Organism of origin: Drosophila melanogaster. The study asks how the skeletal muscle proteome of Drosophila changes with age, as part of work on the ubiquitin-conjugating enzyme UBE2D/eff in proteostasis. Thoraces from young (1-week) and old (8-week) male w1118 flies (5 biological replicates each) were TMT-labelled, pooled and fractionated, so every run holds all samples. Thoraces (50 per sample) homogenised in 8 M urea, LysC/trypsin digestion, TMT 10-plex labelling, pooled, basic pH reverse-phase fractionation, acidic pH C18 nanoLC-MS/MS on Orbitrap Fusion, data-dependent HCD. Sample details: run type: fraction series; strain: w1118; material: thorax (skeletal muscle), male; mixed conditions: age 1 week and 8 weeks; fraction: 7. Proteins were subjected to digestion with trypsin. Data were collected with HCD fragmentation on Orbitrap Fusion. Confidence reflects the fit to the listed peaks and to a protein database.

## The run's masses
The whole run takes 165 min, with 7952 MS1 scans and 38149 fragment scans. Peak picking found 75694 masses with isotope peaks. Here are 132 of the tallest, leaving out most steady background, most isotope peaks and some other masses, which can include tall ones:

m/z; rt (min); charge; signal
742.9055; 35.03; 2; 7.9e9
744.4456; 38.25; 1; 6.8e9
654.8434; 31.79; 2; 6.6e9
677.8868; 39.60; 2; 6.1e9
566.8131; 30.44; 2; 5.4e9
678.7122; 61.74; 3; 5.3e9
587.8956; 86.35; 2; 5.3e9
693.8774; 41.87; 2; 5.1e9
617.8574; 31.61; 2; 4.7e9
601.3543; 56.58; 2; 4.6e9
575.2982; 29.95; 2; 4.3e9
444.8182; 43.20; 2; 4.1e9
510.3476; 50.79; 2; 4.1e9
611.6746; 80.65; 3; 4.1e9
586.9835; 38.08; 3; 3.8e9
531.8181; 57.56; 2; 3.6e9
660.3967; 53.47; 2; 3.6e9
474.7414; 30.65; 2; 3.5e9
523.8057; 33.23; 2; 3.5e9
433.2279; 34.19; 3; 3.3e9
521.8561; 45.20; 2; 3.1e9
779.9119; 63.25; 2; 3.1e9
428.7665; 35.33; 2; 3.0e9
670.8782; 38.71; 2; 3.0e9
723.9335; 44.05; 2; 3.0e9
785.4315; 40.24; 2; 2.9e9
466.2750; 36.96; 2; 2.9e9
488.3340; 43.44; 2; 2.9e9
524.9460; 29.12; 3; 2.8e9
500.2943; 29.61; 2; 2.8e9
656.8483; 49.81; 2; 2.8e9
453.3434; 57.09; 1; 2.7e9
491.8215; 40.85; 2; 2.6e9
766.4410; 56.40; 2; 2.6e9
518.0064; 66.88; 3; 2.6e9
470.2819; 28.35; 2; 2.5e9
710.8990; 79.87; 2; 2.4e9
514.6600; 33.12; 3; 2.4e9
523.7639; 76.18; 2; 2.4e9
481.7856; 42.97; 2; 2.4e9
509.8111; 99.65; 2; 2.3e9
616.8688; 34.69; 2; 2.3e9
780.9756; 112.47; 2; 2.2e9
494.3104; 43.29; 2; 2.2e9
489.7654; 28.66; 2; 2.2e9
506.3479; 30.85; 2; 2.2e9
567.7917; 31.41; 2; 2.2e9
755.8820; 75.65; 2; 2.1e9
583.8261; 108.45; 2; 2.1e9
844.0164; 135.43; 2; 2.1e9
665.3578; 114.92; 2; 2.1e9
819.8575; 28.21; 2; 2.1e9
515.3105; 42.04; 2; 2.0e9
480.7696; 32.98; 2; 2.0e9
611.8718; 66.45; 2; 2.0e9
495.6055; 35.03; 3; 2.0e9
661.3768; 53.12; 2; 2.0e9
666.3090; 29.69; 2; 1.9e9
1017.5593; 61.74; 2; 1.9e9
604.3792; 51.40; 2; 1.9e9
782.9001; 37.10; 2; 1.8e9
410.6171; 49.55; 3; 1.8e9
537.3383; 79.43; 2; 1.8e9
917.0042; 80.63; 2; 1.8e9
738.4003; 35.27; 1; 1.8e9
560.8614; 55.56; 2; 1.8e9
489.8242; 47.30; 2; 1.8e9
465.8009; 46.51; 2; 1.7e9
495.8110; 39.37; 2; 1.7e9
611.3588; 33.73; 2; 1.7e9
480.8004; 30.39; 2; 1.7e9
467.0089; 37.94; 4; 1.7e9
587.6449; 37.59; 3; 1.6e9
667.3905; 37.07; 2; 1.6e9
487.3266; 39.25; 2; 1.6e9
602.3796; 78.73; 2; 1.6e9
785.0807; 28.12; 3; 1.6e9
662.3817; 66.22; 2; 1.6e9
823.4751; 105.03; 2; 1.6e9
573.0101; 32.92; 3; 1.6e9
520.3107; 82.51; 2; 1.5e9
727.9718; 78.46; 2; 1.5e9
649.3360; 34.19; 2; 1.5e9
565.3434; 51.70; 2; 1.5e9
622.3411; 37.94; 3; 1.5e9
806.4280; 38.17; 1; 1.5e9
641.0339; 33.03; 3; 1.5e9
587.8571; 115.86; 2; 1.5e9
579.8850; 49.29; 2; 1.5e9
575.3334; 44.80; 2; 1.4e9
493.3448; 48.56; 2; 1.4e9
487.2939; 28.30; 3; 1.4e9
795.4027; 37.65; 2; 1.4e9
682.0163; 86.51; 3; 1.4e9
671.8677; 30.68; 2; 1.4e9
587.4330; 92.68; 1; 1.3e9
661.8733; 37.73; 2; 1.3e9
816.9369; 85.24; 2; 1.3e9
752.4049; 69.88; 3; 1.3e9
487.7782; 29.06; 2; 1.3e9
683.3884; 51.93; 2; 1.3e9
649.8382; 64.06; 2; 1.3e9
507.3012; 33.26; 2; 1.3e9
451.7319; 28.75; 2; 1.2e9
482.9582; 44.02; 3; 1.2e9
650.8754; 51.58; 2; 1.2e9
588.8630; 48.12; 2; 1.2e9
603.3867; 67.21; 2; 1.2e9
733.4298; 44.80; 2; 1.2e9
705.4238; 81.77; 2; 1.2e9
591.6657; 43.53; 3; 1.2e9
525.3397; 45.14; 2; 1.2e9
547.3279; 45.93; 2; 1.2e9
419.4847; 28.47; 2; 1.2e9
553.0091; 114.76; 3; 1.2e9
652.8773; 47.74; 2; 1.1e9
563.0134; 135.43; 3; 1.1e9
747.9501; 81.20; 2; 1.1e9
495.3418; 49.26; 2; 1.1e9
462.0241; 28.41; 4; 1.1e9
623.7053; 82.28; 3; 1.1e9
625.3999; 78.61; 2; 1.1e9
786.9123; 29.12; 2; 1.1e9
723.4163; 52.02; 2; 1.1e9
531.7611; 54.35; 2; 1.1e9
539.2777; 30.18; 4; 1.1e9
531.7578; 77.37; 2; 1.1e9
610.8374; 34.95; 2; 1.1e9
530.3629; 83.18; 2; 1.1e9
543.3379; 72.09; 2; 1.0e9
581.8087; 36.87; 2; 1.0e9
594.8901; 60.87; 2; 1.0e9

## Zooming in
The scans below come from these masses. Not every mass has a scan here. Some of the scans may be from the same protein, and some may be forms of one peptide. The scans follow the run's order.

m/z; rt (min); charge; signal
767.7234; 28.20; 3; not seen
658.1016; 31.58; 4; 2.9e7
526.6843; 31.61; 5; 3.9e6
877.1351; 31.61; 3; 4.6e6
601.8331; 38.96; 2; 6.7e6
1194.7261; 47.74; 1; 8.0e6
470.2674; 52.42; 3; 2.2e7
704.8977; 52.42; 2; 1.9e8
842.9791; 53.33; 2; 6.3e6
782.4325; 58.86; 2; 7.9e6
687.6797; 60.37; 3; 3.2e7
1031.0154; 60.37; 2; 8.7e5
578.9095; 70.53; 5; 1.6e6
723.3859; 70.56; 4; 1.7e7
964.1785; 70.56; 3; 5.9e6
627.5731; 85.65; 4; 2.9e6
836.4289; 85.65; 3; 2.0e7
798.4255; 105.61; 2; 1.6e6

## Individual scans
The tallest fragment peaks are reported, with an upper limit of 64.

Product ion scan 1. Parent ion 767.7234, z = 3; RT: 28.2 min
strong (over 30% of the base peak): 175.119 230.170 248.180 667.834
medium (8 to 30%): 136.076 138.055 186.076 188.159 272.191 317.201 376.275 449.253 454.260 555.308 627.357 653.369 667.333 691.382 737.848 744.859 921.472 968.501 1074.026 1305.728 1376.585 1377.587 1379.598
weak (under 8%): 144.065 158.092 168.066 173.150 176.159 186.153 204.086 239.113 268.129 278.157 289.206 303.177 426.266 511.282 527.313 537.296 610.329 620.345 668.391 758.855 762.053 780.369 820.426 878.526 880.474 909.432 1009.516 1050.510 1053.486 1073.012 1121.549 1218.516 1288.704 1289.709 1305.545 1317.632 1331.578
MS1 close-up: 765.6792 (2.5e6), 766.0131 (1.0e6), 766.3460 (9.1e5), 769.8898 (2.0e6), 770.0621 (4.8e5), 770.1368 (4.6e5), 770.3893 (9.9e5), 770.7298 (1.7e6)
Rank 1: [TMT6plex]-SHTIQGDSGYENRPLQNR (confidence 90%)
Peak annotations: 136.076 Imm-Y | 158.092 y1-NH3 | 175.119 y1 | 230.170 tag ion | 278.157 b3²⁺ | 289.206 a1 | 317.201 b1 | 426.266 a2 | 449.253 y7²⁺ | 454.260 b2 | 527.313 a3 | 537.296 b3-H2O | 555.308 b3 | 610.329 y5-NH3 | 627.357 y5 | 667.333 y11²⁺ | 667.834 y11²⁺ M+1 | 668.391 b4 | 762.053 prec-NH3³⁺ | 880.474 y7-NH3 | 968.501 b7 | 1009.516 y8-NH3

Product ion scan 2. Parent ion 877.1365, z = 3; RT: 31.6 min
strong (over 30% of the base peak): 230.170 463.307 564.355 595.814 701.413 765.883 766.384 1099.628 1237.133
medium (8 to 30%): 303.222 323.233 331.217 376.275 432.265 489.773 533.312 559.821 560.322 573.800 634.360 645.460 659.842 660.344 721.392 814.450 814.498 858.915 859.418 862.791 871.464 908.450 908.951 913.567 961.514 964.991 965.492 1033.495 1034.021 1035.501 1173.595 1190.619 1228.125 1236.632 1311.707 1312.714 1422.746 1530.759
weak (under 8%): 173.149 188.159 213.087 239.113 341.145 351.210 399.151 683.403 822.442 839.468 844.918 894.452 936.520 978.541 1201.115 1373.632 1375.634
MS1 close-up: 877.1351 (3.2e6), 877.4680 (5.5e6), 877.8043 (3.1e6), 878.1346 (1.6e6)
Rank 1: [TMT6plex]-TTTTSTRPDQPDGEVLHTSK[TMT6plex] (confidence 99%)
Peak annotations: 213.087 int(PD) | 230.170 tag ion | 239.113 int(HT) | 303.222 a1 | 331.217 b1 | 341.145 int(PDQ) | 351.210 y4²⁺ | 376.275 y1 | 399.151 int(PDGE) | 432.265 b2 | 463.307 y2 | 489.773 b7²⁺ | 533.312 b3 | 564.355 y3 | 595.814 b9²⁺ | 634.360 b4 | 659.842 b10²⁺ | 660.344 b10²⁺ M+1 | 683.403 y4-H2O | 701.413 y4 | 721.392 b5 | 765.883 b12²⁺ | 766.384 b12²⁺ M+1 | 814.498 y5 | 822.442 b6 | 858.915 b14²⁺ | 859.418 b14²⁺ M+1 | 871.464 prec-NH3³⁺ | 908.450 b15²⁺ | 908.951 b15²⁺ M+1 | 913.567 y6 | 961.514 b7-NH3 | 964.991 b16²⁺ | 965.492 b16²⁺ M+1 | 978.541 b7 | 1099.628 y8 | 1173.595 b9-NH3 | 1190.619 b9 | 1311.707 y10 | 1312.714 y10 M+1 | 1422.746 y11-NH3 | 1530.759 b12

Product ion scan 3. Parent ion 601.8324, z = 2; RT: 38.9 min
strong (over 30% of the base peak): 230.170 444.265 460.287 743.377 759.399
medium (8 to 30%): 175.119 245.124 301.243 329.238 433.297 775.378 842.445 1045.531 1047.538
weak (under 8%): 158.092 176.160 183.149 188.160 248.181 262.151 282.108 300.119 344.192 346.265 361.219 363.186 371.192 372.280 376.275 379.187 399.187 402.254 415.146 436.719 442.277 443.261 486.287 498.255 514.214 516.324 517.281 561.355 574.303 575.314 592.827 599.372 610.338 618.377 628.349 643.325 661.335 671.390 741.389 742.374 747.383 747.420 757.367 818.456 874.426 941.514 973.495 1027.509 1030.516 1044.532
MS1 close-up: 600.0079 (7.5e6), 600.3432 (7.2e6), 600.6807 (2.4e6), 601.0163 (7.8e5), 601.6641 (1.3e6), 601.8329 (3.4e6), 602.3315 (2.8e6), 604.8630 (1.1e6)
Rank 1: [TMT6plex]-VDPSDVVSR (confidence 99%)
Peak annotations: 158.092 y1-NH3 | 175.119 y1 | 230.170 tag ion | 245.124 y2-NH3 | 262.151 y2 | 282.108 int(DPS-H2O) | 300.119 int(DPS) | 301.243 a1 | 329.238 b1 | 344.192 y3-NH3 | 361.219 y3 | 399.187 int(PSDV) | 415.146 int(DPSD) | 442.277 y4-H2O | 443.261 y4-NH3 | 444.265 b2 | 460.287 y4 | 498.255 int(PSDVV) | 575.314 y5 | 592.827 prec-H2O²⁺ | 610.338 b4-H2O | 628.349 b4 | 741.389 y7-H2O | 742.374 y7-NH3 | 743.377 b5 | 759.399 y7 | 842.445 b6 | 874.426 y8 | 941.514 b7

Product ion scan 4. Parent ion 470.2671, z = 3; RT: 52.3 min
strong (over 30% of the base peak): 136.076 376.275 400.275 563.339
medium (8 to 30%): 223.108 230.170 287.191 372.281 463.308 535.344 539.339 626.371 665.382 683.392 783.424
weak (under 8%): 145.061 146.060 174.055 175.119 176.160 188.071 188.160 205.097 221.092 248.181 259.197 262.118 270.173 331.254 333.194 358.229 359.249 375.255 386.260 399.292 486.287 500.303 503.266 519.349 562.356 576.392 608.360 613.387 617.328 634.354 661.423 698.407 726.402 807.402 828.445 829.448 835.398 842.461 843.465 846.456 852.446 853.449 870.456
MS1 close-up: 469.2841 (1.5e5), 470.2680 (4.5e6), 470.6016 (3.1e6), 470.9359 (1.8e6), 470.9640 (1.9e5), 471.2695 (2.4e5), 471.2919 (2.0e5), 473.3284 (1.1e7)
Rank 1: [TMT6plex]-GIYYGSYK[TMT6plex] (confidence 99%)
Peak annotations: 136.076 Imm-Y | 145.061 int(GS) | 221.092 int(YG) | 230.170 tag ion | 259.197 a1 | 270.173 y2²⁺ | 287.191 b1 | 333.194 y4-H2O²⁺ | 359.249 y1-NH3 | 372.281 a2 | 376.275 y1 | 400.275 b2 | 535.344 a3 | 539.339 y2 | 563.339 b3 | 608.360 y3-H2O | 626.371 y3 | 665.382 y4-H2O | 683.392 y4 | 698.407 a4 | 726.402 b4 | 783.424 b5 | 828.445 y5-H2O | 842.461 a6 | 846.456 y5 | 852.446 b6-H2O | 870.456 b6

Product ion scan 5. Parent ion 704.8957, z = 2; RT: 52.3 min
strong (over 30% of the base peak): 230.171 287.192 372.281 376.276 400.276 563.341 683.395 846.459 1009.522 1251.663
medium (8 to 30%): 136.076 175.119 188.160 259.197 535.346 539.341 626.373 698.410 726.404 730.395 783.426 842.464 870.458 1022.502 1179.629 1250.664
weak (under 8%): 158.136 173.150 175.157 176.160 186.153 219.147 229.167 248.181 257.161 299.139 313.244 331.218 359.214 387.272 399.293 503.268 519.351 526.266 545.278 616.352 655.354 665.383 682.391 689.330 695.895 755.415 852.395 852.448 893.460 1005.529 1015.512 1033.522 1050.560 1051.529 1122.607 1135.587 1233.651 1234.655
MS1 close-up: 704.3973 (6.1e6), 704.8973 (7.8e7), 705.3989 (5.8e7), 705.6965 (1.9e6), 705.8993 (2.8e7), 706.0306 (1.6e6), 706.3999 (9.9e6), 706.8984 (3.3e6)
Same neutral mass as scan 4, at another charge and at about the same time. Recurring here: that scan's b4, b5, b6, y1, y2, y3, y4 and y5.
Rank 1: [TMT6plex]-GIYYGSYK[TMT6plex] (confidence 99%)
Peak annotations: 136.076 Imm-Y | 230.171 tag ion | 259.197 a1 | 287.192 b1 | 372.281 a2 | 376.276 y1 | 400.276 b2 | 535.346 a3 | 539.341 y2 | 563.341 b3 | 626.373 y3 | 665.383 y4-H2O | 683.395 y4 | 695.895 prec-H2O²⁺ | 698.410 a4 | 726.404 b4 | 783.426 b5 | 842.464 a6 | 846.459 y5 | 852.448 b6-H2O | 870.458 b6 | 1005.529 a7 | 1009.522 y6 | 1015.512 b7-H2O | 1033.522 b7 | 1122.607 y7
Likely interfering peptide: [TMT6plex]-EGSINYELVR, 2+, precursor 704.89. Ions: 175.119 y1 | 387.272 y3 | 503.268 b3 | 616.352 b4 | 730.395 b5 | 893.460 b6 | 1022.502 b7 | 1050.560 y9 | 1135.587 b8 | 1234.655 b9

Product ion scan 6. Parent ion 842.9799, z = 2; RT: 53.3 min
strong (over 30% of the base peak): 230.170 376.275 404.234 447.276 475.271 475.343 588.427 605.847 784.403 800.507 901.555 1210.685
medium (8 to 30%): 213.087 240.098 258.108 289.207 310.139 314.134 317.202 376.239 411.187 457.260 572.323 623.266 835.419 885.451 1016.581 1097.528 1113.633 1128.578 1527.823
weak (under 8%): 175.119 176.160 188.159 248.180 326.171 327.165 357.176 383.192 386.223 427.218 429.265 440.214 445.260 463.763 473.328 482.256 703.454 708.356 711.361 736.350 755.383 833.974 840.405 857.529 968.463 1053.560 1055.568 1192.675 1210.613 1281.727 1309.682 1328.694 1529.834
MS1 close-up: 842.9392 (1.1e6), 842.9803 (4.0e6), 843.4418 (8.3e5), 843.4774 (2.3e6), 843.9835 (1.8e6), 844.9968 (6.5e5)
Rank 1: [TMT6plex]-SSAPPDTPDIVK[TMT6plex] (confidence 99%)
Peak annotations: 213.087 int(PD) | 230.170 tag ion | 289.207 a1 | 310.139 int(PPD) | 314.134 int(PDT) | 317.202 b1 | 326.171 int(PDI) | 376.239 a2 | 376.275 y1 | 386.223 b2-H2O | 404.234 b2 | 411.187 int(PPDT) | 427.218 int(TPDI) | 447.276 a3 | 457.260 b3-H2O | 475.271 b3 | 475.343 y2 | 572.323 b4 | 588.427 y3 | 605.847 y9²⁺ | 623.266 int(PPDTPD) | 703.454 y4 | 784.403 b6 | 800.507 y5 | 833.974 prec-H2O²⁺ | 885.451 b7 | 901.555 y6 | 1016.581 y7 | 1097.528 b9 | 1113.633 y8 | 1192.675 y9-H2O | 1210.613 b10 | 1210.685 y9 | 1281.727 y10 | 1309.682 b11

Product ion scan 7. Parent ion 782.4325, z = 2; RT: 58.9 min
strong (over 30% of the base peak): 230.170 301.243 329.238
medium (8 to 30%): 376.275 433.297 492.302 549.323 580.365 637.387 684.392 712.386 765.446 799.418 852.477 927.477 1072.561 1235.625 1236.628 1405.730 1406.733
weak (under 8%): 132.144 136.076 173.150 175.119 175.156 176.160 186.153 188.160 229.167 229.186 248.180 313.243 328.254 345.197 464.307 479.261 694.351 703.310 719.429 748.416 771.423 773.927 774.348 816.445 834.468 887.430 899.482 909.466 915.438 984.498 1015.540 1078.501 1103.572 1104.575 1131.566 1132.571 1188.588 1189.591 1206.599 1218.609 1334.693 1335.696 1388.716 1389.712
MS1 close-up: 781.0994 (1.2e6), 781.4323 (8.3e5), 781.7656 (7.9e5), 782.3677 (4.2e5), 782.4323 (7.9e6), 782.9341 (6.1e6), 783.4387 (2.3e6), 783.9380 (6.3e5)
Rank 1: [TMT6plex]-VYGYSQGFGK[TMT6plex] (confidence 99%)
Peak annotations: 136.076 Imm-Y | 230.170 tag ion | 301.243 a1 | 329.238 b1 | 376.275 y1 | 433.297 y2 | 464.307 a2 | 492.302 b2 | 549.323 b3 | 580.365 y3 | 637.387 y4 | 684.392 a4 | 712.386 b4 | 748.416 y5-NH3 | 765.446 y5 | 771.423 a5 | 799.418 b5 | 834.468 y6-H2O | 852.477 y6 | 899.482 a6 | 909.466 b6-H2O | 927.477 b6 | 984.498 b7 | 1015.540 y7 | 1072.561 y8 | 1103.572 a8 | 1104.575 a8 M+1 | 1131.566 b8 | 1132.571 b8 M+1 | 1188.588 b9 | 1218.609 y9-NH3 | 1235.625 y9 | 1236.628 y9 M+1

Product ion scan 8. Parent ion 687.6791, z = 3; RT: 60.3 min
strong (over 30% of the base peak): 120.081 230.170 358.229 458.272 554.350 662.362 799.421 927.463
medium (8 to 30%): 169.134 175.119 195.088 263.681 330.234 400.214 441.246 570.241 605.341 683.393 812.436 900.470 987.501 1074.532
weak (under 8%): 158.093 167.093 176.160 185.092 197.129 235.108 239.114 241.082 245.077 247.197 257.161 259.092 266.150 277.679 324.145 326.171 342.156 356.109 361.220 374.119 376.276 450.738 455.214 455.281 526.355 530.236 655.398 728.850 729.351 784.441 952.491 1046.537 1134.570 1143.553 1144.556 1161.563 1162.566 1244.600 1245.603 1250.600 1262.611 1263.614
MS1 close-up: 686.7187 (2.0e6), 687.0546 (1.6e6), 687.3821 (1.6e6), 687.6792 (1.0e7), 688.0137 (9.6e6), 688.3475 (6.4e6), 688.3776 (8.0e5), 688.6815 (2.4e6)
Rank 1: [TMT6plex]-QPVEEDFSTHGFPSVR (confidence 99%)
Peak annotations: 120.081 Imm-F | 158.093 y1-NH3 | 167.093 int(HG-CO) | 169.134 int(PV-CO) | 175.119 y1 | 185.092 int(PS) | 195.088 int(HG) | 197.129 int(PV) | 230.170 tag ion | 235.108 int(FS) | 239.114 int(TH) | 241.082 int(EE-H2O) | 245.077 int(ED) | 257.161 y2-NH3 | 259.092 int(EE) | 326.171 int(PVE) | 330.234 a1 | 342.156 int(HGF) | 356.109 int(EED-H2O) | 358.229 b1 | 361.220 y3 | 374.119 int(EED) | 400.214 y7²⁺ | 441.246 y4-NH3 | 450.738 y8²⁺ | 455.214 int(PVEE) | 455.281 b2 | 458.272 y4 | 526.355 a3 | 554.350 b3 | 570.241 int(PVEED) | 605.341 y5 | 655.398 a4 | 662.362 y6 | 683.393 b4 | 728.850 b11²⁺ | 729.351 b11²⁺ M+1 | 784.441 a5 | 799.421 y7 | 812.436 b5 | 900.470 y8 | 927.463 b6 | 987.501 y9 | 1046.537 a7 | 1074.532 b7 | 1134.570 y10 | 1143.553 b8-H2O | 1144.556 b8-H2O M+1 | 1161.563 b8 | 1162.566 b8 M+1 | 1244.600 b9-H2O | 1245.603 b9-H2O M+1 | 1262.611 b9 | 1263.614 b9 M+1

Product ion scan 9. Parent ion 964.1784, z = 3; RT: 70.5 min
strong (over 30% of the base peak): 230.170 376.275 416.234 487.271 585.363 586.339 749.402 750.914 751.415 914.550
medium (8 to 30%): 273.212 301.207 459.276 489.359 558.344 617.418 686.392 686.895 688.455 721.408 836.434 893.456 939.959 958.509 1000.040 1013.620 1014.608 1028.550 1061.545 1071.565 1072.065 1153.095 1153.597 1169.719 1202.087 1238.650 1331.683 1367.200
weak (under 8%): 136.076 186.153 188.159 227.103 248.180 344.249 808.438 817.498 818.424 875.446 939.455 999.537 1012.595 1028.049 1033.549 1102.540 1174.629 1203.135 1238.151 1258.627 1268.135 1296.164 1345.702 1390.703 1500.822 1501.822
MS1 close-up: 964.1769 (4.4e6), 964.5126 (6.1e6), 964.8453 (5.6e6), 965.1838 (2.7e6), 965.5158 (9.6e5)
Rank 1: [TMT6plex]-ADAVYSGPALTDESDRVPEAQLK[TMT6plex] (confidence 99%)
Peak annotations: 136.076 Imm-Y | 227.103 int(PE) | 230.170 tag ion | 273.212 a1 | 301.207 b1 | 376.275 y1 | 416.234 b2 | 459.276 a3 | 487.271 b3 | 489.359 y2 | 558.344 a4 | 585.363 y8²⁺ | 586.339 b4 | 617.418 y3 | 686.392 y10²⁺ | 686.895 y10²⁺ M+1 | 688.455 y4 | 721.408 a5 | 749.402 b5 | 750.914 y11²⁺ | 751.415 y11²⁺ M+1 | 808.438 a6 | 817.498 y5 | 818.424 b6-H2O | 836.434 b6 | 875.446 b7-H2O | 893.456 b7 | 914.550 y6 | 939.455 b16²⁺ | 939.959 b16²⁺ M+1 | 958.509 prec-NH3³⁺ | 999.537 y16²⁺ | 1000.040 y16²⁺ M+1 | 1013.620 y7 | 1028.049 y17²⁺ | 1028.550 y17²⁺ M+1 | 1033.549 a9 | 1061.545 b9 | 1071.565 y18²⁺ | 1072.065 y18²⁺ M+1 | 1153.095 y19²⁺ | 1153.597 y19²⁺ M+1 | 1169.719 y8 | 1174.629 b10 | 1238.151 y21²⁺ | 1390.703 b12 | 1500.822 y11 | 1501.822 y11 M+1

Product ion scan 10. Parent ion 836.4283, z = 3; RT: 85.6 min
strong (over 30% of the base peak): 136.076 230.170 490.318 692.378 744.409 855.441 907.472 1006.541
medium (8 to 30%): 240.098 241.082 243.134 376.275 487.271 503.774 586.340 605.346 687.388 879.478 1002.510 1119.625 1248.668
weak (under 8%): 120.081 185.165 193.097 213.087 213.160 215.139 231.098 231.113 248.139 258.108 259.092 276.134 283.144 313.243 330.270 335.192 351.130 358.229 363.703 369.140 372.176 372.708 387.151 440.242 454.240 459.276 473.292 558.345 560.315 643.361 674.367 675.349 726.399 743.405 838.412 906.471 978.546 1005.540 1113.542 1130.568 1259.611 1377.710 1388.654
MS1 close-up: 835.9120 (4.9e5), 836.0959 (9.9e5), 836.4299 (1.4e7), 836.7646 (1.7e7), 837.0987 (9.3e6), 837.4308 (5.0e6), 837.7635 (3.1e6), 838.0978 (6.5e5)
Rank 1: [TMT6plex]-QEVTGYVIEEQFYSDNK[TMT6plex] (confidence 99%)
Peak annotations: 120.081 Imm-F | 136.076 Imm-Y | 185.165 int(VI-CO) | 213.160 int(VI) | 215.139 int(IE-CO) | 230.170 tag ion | 231.098 int(EE-CO) | 240.098 int(EQ-H2O) | 241.082 int(EE-H2O) | 243.134 int(IE) | 248.139 int(QF-CO) | 258.108 int(EQ) | 259.092 int(EE) | 276.134 int(QF) | 358.229 b1 | 369.140 int(EEQ-H2O) | 372.176 int(IEE) | 376.275 y1 | 387.151 int(EEQ) | 459.276 a2 | 473.292 y2-NH3 | 487.271 b2 | 490.318 y2 | 558.345 a3 | 586.340 b3 | 605.346 y3 | 674.367 y4-H2O | 675.349 y4-NH3 | 687.388 b4 | 692.378 y4 | 726.399 b5-H2O | 744.409 b5 | 838.412 y5-NH3 | 855.441 y5 | 879.478 a6 | 907.472 b6 | 978.546 a7 | 1002.510 y6 | 1006.541 b7 | 1113.542 y7-NH3 | 1119.625 b8 | 1130.568 y7 | 1248.668 b9 | 1259.611 y8 | 1377.710 b10 | 1388.654 y9

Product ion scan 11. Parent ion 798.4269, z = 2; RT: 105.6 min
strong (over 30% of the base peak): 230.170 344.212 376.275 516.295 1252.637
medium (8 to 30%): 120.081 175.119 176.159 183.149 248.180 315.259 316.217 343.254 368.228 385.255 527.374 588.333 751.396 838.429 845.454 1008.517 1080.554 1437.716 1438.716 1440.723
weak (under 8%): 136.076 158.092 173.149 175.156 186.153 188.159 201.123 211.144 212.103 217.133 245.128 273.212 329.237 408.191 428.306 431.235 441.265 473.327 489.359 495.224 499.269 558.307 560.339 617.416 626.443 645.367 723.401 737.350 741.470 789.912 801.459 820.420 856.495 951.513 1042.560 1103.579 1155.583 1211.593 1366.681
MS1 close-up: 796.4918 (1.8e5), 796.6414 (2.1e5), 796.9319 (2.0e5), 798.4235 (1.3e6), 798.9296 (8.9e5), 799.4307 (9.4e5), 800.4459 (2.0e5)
Rank 1: [TMT6plex]-NPFYSLEMPIR (confidence 99%)
Peak annotations: 120.081 Imm-F | 136.076 Imm-Y | 158.092 y1-NH3 | 175.119 y1 | 183.149 int(PI-CO) | 201.123 int(SL) | 211.144 int(PI) | 217.133 int(PF-CO) | 230.170 tag ion | 245.128 int(PF) | 316.217 a1 | 344.212 b1 | 368.228 y3-NH3 | 385.255 y3 | 408.191 int(PFY) | 441.265 b2 | 495.224 int(PFYS) | 499.269 y4-NH3 | 516.295 y4 | 560.339 a3 | 588.333 b3 | 723.401 a4 | 737.350 int(PFYSLE) | 751.396 b4 | 789.912 prec-NH3²⁺ | 820.420 b5-H2O | 838.429 b5 | 845.454 y7 | 951.513 b6 | 1008.517 y8 | 1080.554 b7 | 1155.583 y9 | 1211.593 b8 | 1252.637 y10

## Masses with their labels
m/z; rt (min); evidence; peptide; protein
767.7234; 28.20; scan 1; [TMT6plex]-SHTIQGDSGYENRPLQNR; Uncharacterized protein, isoform T (M9PDW8)
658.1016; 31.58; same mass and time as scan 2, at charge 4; [TMT6plex]-TTTTSTRPDQPDGEVLHTSK[TMT6plex]; Uncharacterized protein, isoform T (M9PDW8)
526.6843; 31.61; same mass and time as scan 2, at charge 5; [TMT6plex]-TTTTSTRPDQPDGEVLHTSK[TMT6plex]; Uncharacterized protein, isoform T (M9PDW8)
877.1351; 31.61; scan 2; [TMT6plex]-TTTTSTRPDQPDGEVLHTSK[TMT6plex]; Uncharacterized protein, isoform T (M9PDW8)
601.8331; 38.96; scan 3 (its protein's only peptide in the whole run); [TMT6plex]-VDPSDVVSR; Cilia- and flagella-associated protein 36 (Q9VFS4) (rests on one peptide)
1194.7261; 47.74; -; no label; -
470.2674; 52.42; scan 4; [TMT6plex]-GIYYGSYK[TMT6plex]; mt:Cyt-b
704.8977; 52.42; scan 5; [TMT6plex]-GIYYGSYK[TMT6plex]; mt:Cyt-b
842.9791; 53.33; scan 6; [TMT6plex]-SSAPPDTPDIVK[TMT6plex]; Uncharacterized protein, isoform T (M9PDW8)
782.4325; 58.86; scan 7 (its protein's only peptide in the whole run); [TMT6plex]-VYGYSQGFGK[TMT6plex]; janA (rests on one peptide)
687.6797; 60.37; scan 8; [TMT6plex]-QPVEEDFSTHGFPSVR; Uncharacterized protein, isoform T (M9PDW8)
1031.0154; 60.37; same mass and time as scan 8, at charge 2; [TMT6plex]-QPVEEDFSTHGFPSVR; Uncharacterized protein, isoform T (M9PDW8)
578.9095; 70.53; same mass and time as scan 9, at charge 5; [TMT6plex]-ADAVYSGPALTDESDRVPEAQLK[TMT6plex]; prc
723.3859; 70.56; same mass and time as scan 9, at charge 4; [TMT6plex]-ADAVYSGPALTDESDRVPEAQLK[TMT6plex]; prc
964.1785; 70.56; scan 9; [TMT6plex]-ADAVYSGPALTDESDRVPEAQLK[TMT6plex]; prc
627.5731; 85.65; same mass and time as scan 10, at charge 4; [TMT6plex]-QEVTGYVIEEQFYSDNK[TMT6plex]; Uncharacterized protein, isoform T (M9PDW8)
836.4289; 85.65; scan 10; [TMT6plex]-QEVTGYVIEEQFYSDNK[TMT6plex]; Uncharacterized protein, isoform T (M9PDW8)
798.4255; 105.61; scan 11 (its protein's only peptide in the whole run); [TMT6plex]-NPFYSLEMPIR; Trs23 (rests on one peptide)

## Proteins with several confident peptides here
- Scans 1, 2, 6, 8 and 10: 5 peptides of Uncharacterized protein, isoform T (CG3950, M9PDW8). These scans cover residues 592-627, 2871-2887, 4593-4610 and 4666-4677 of its 5182 residues.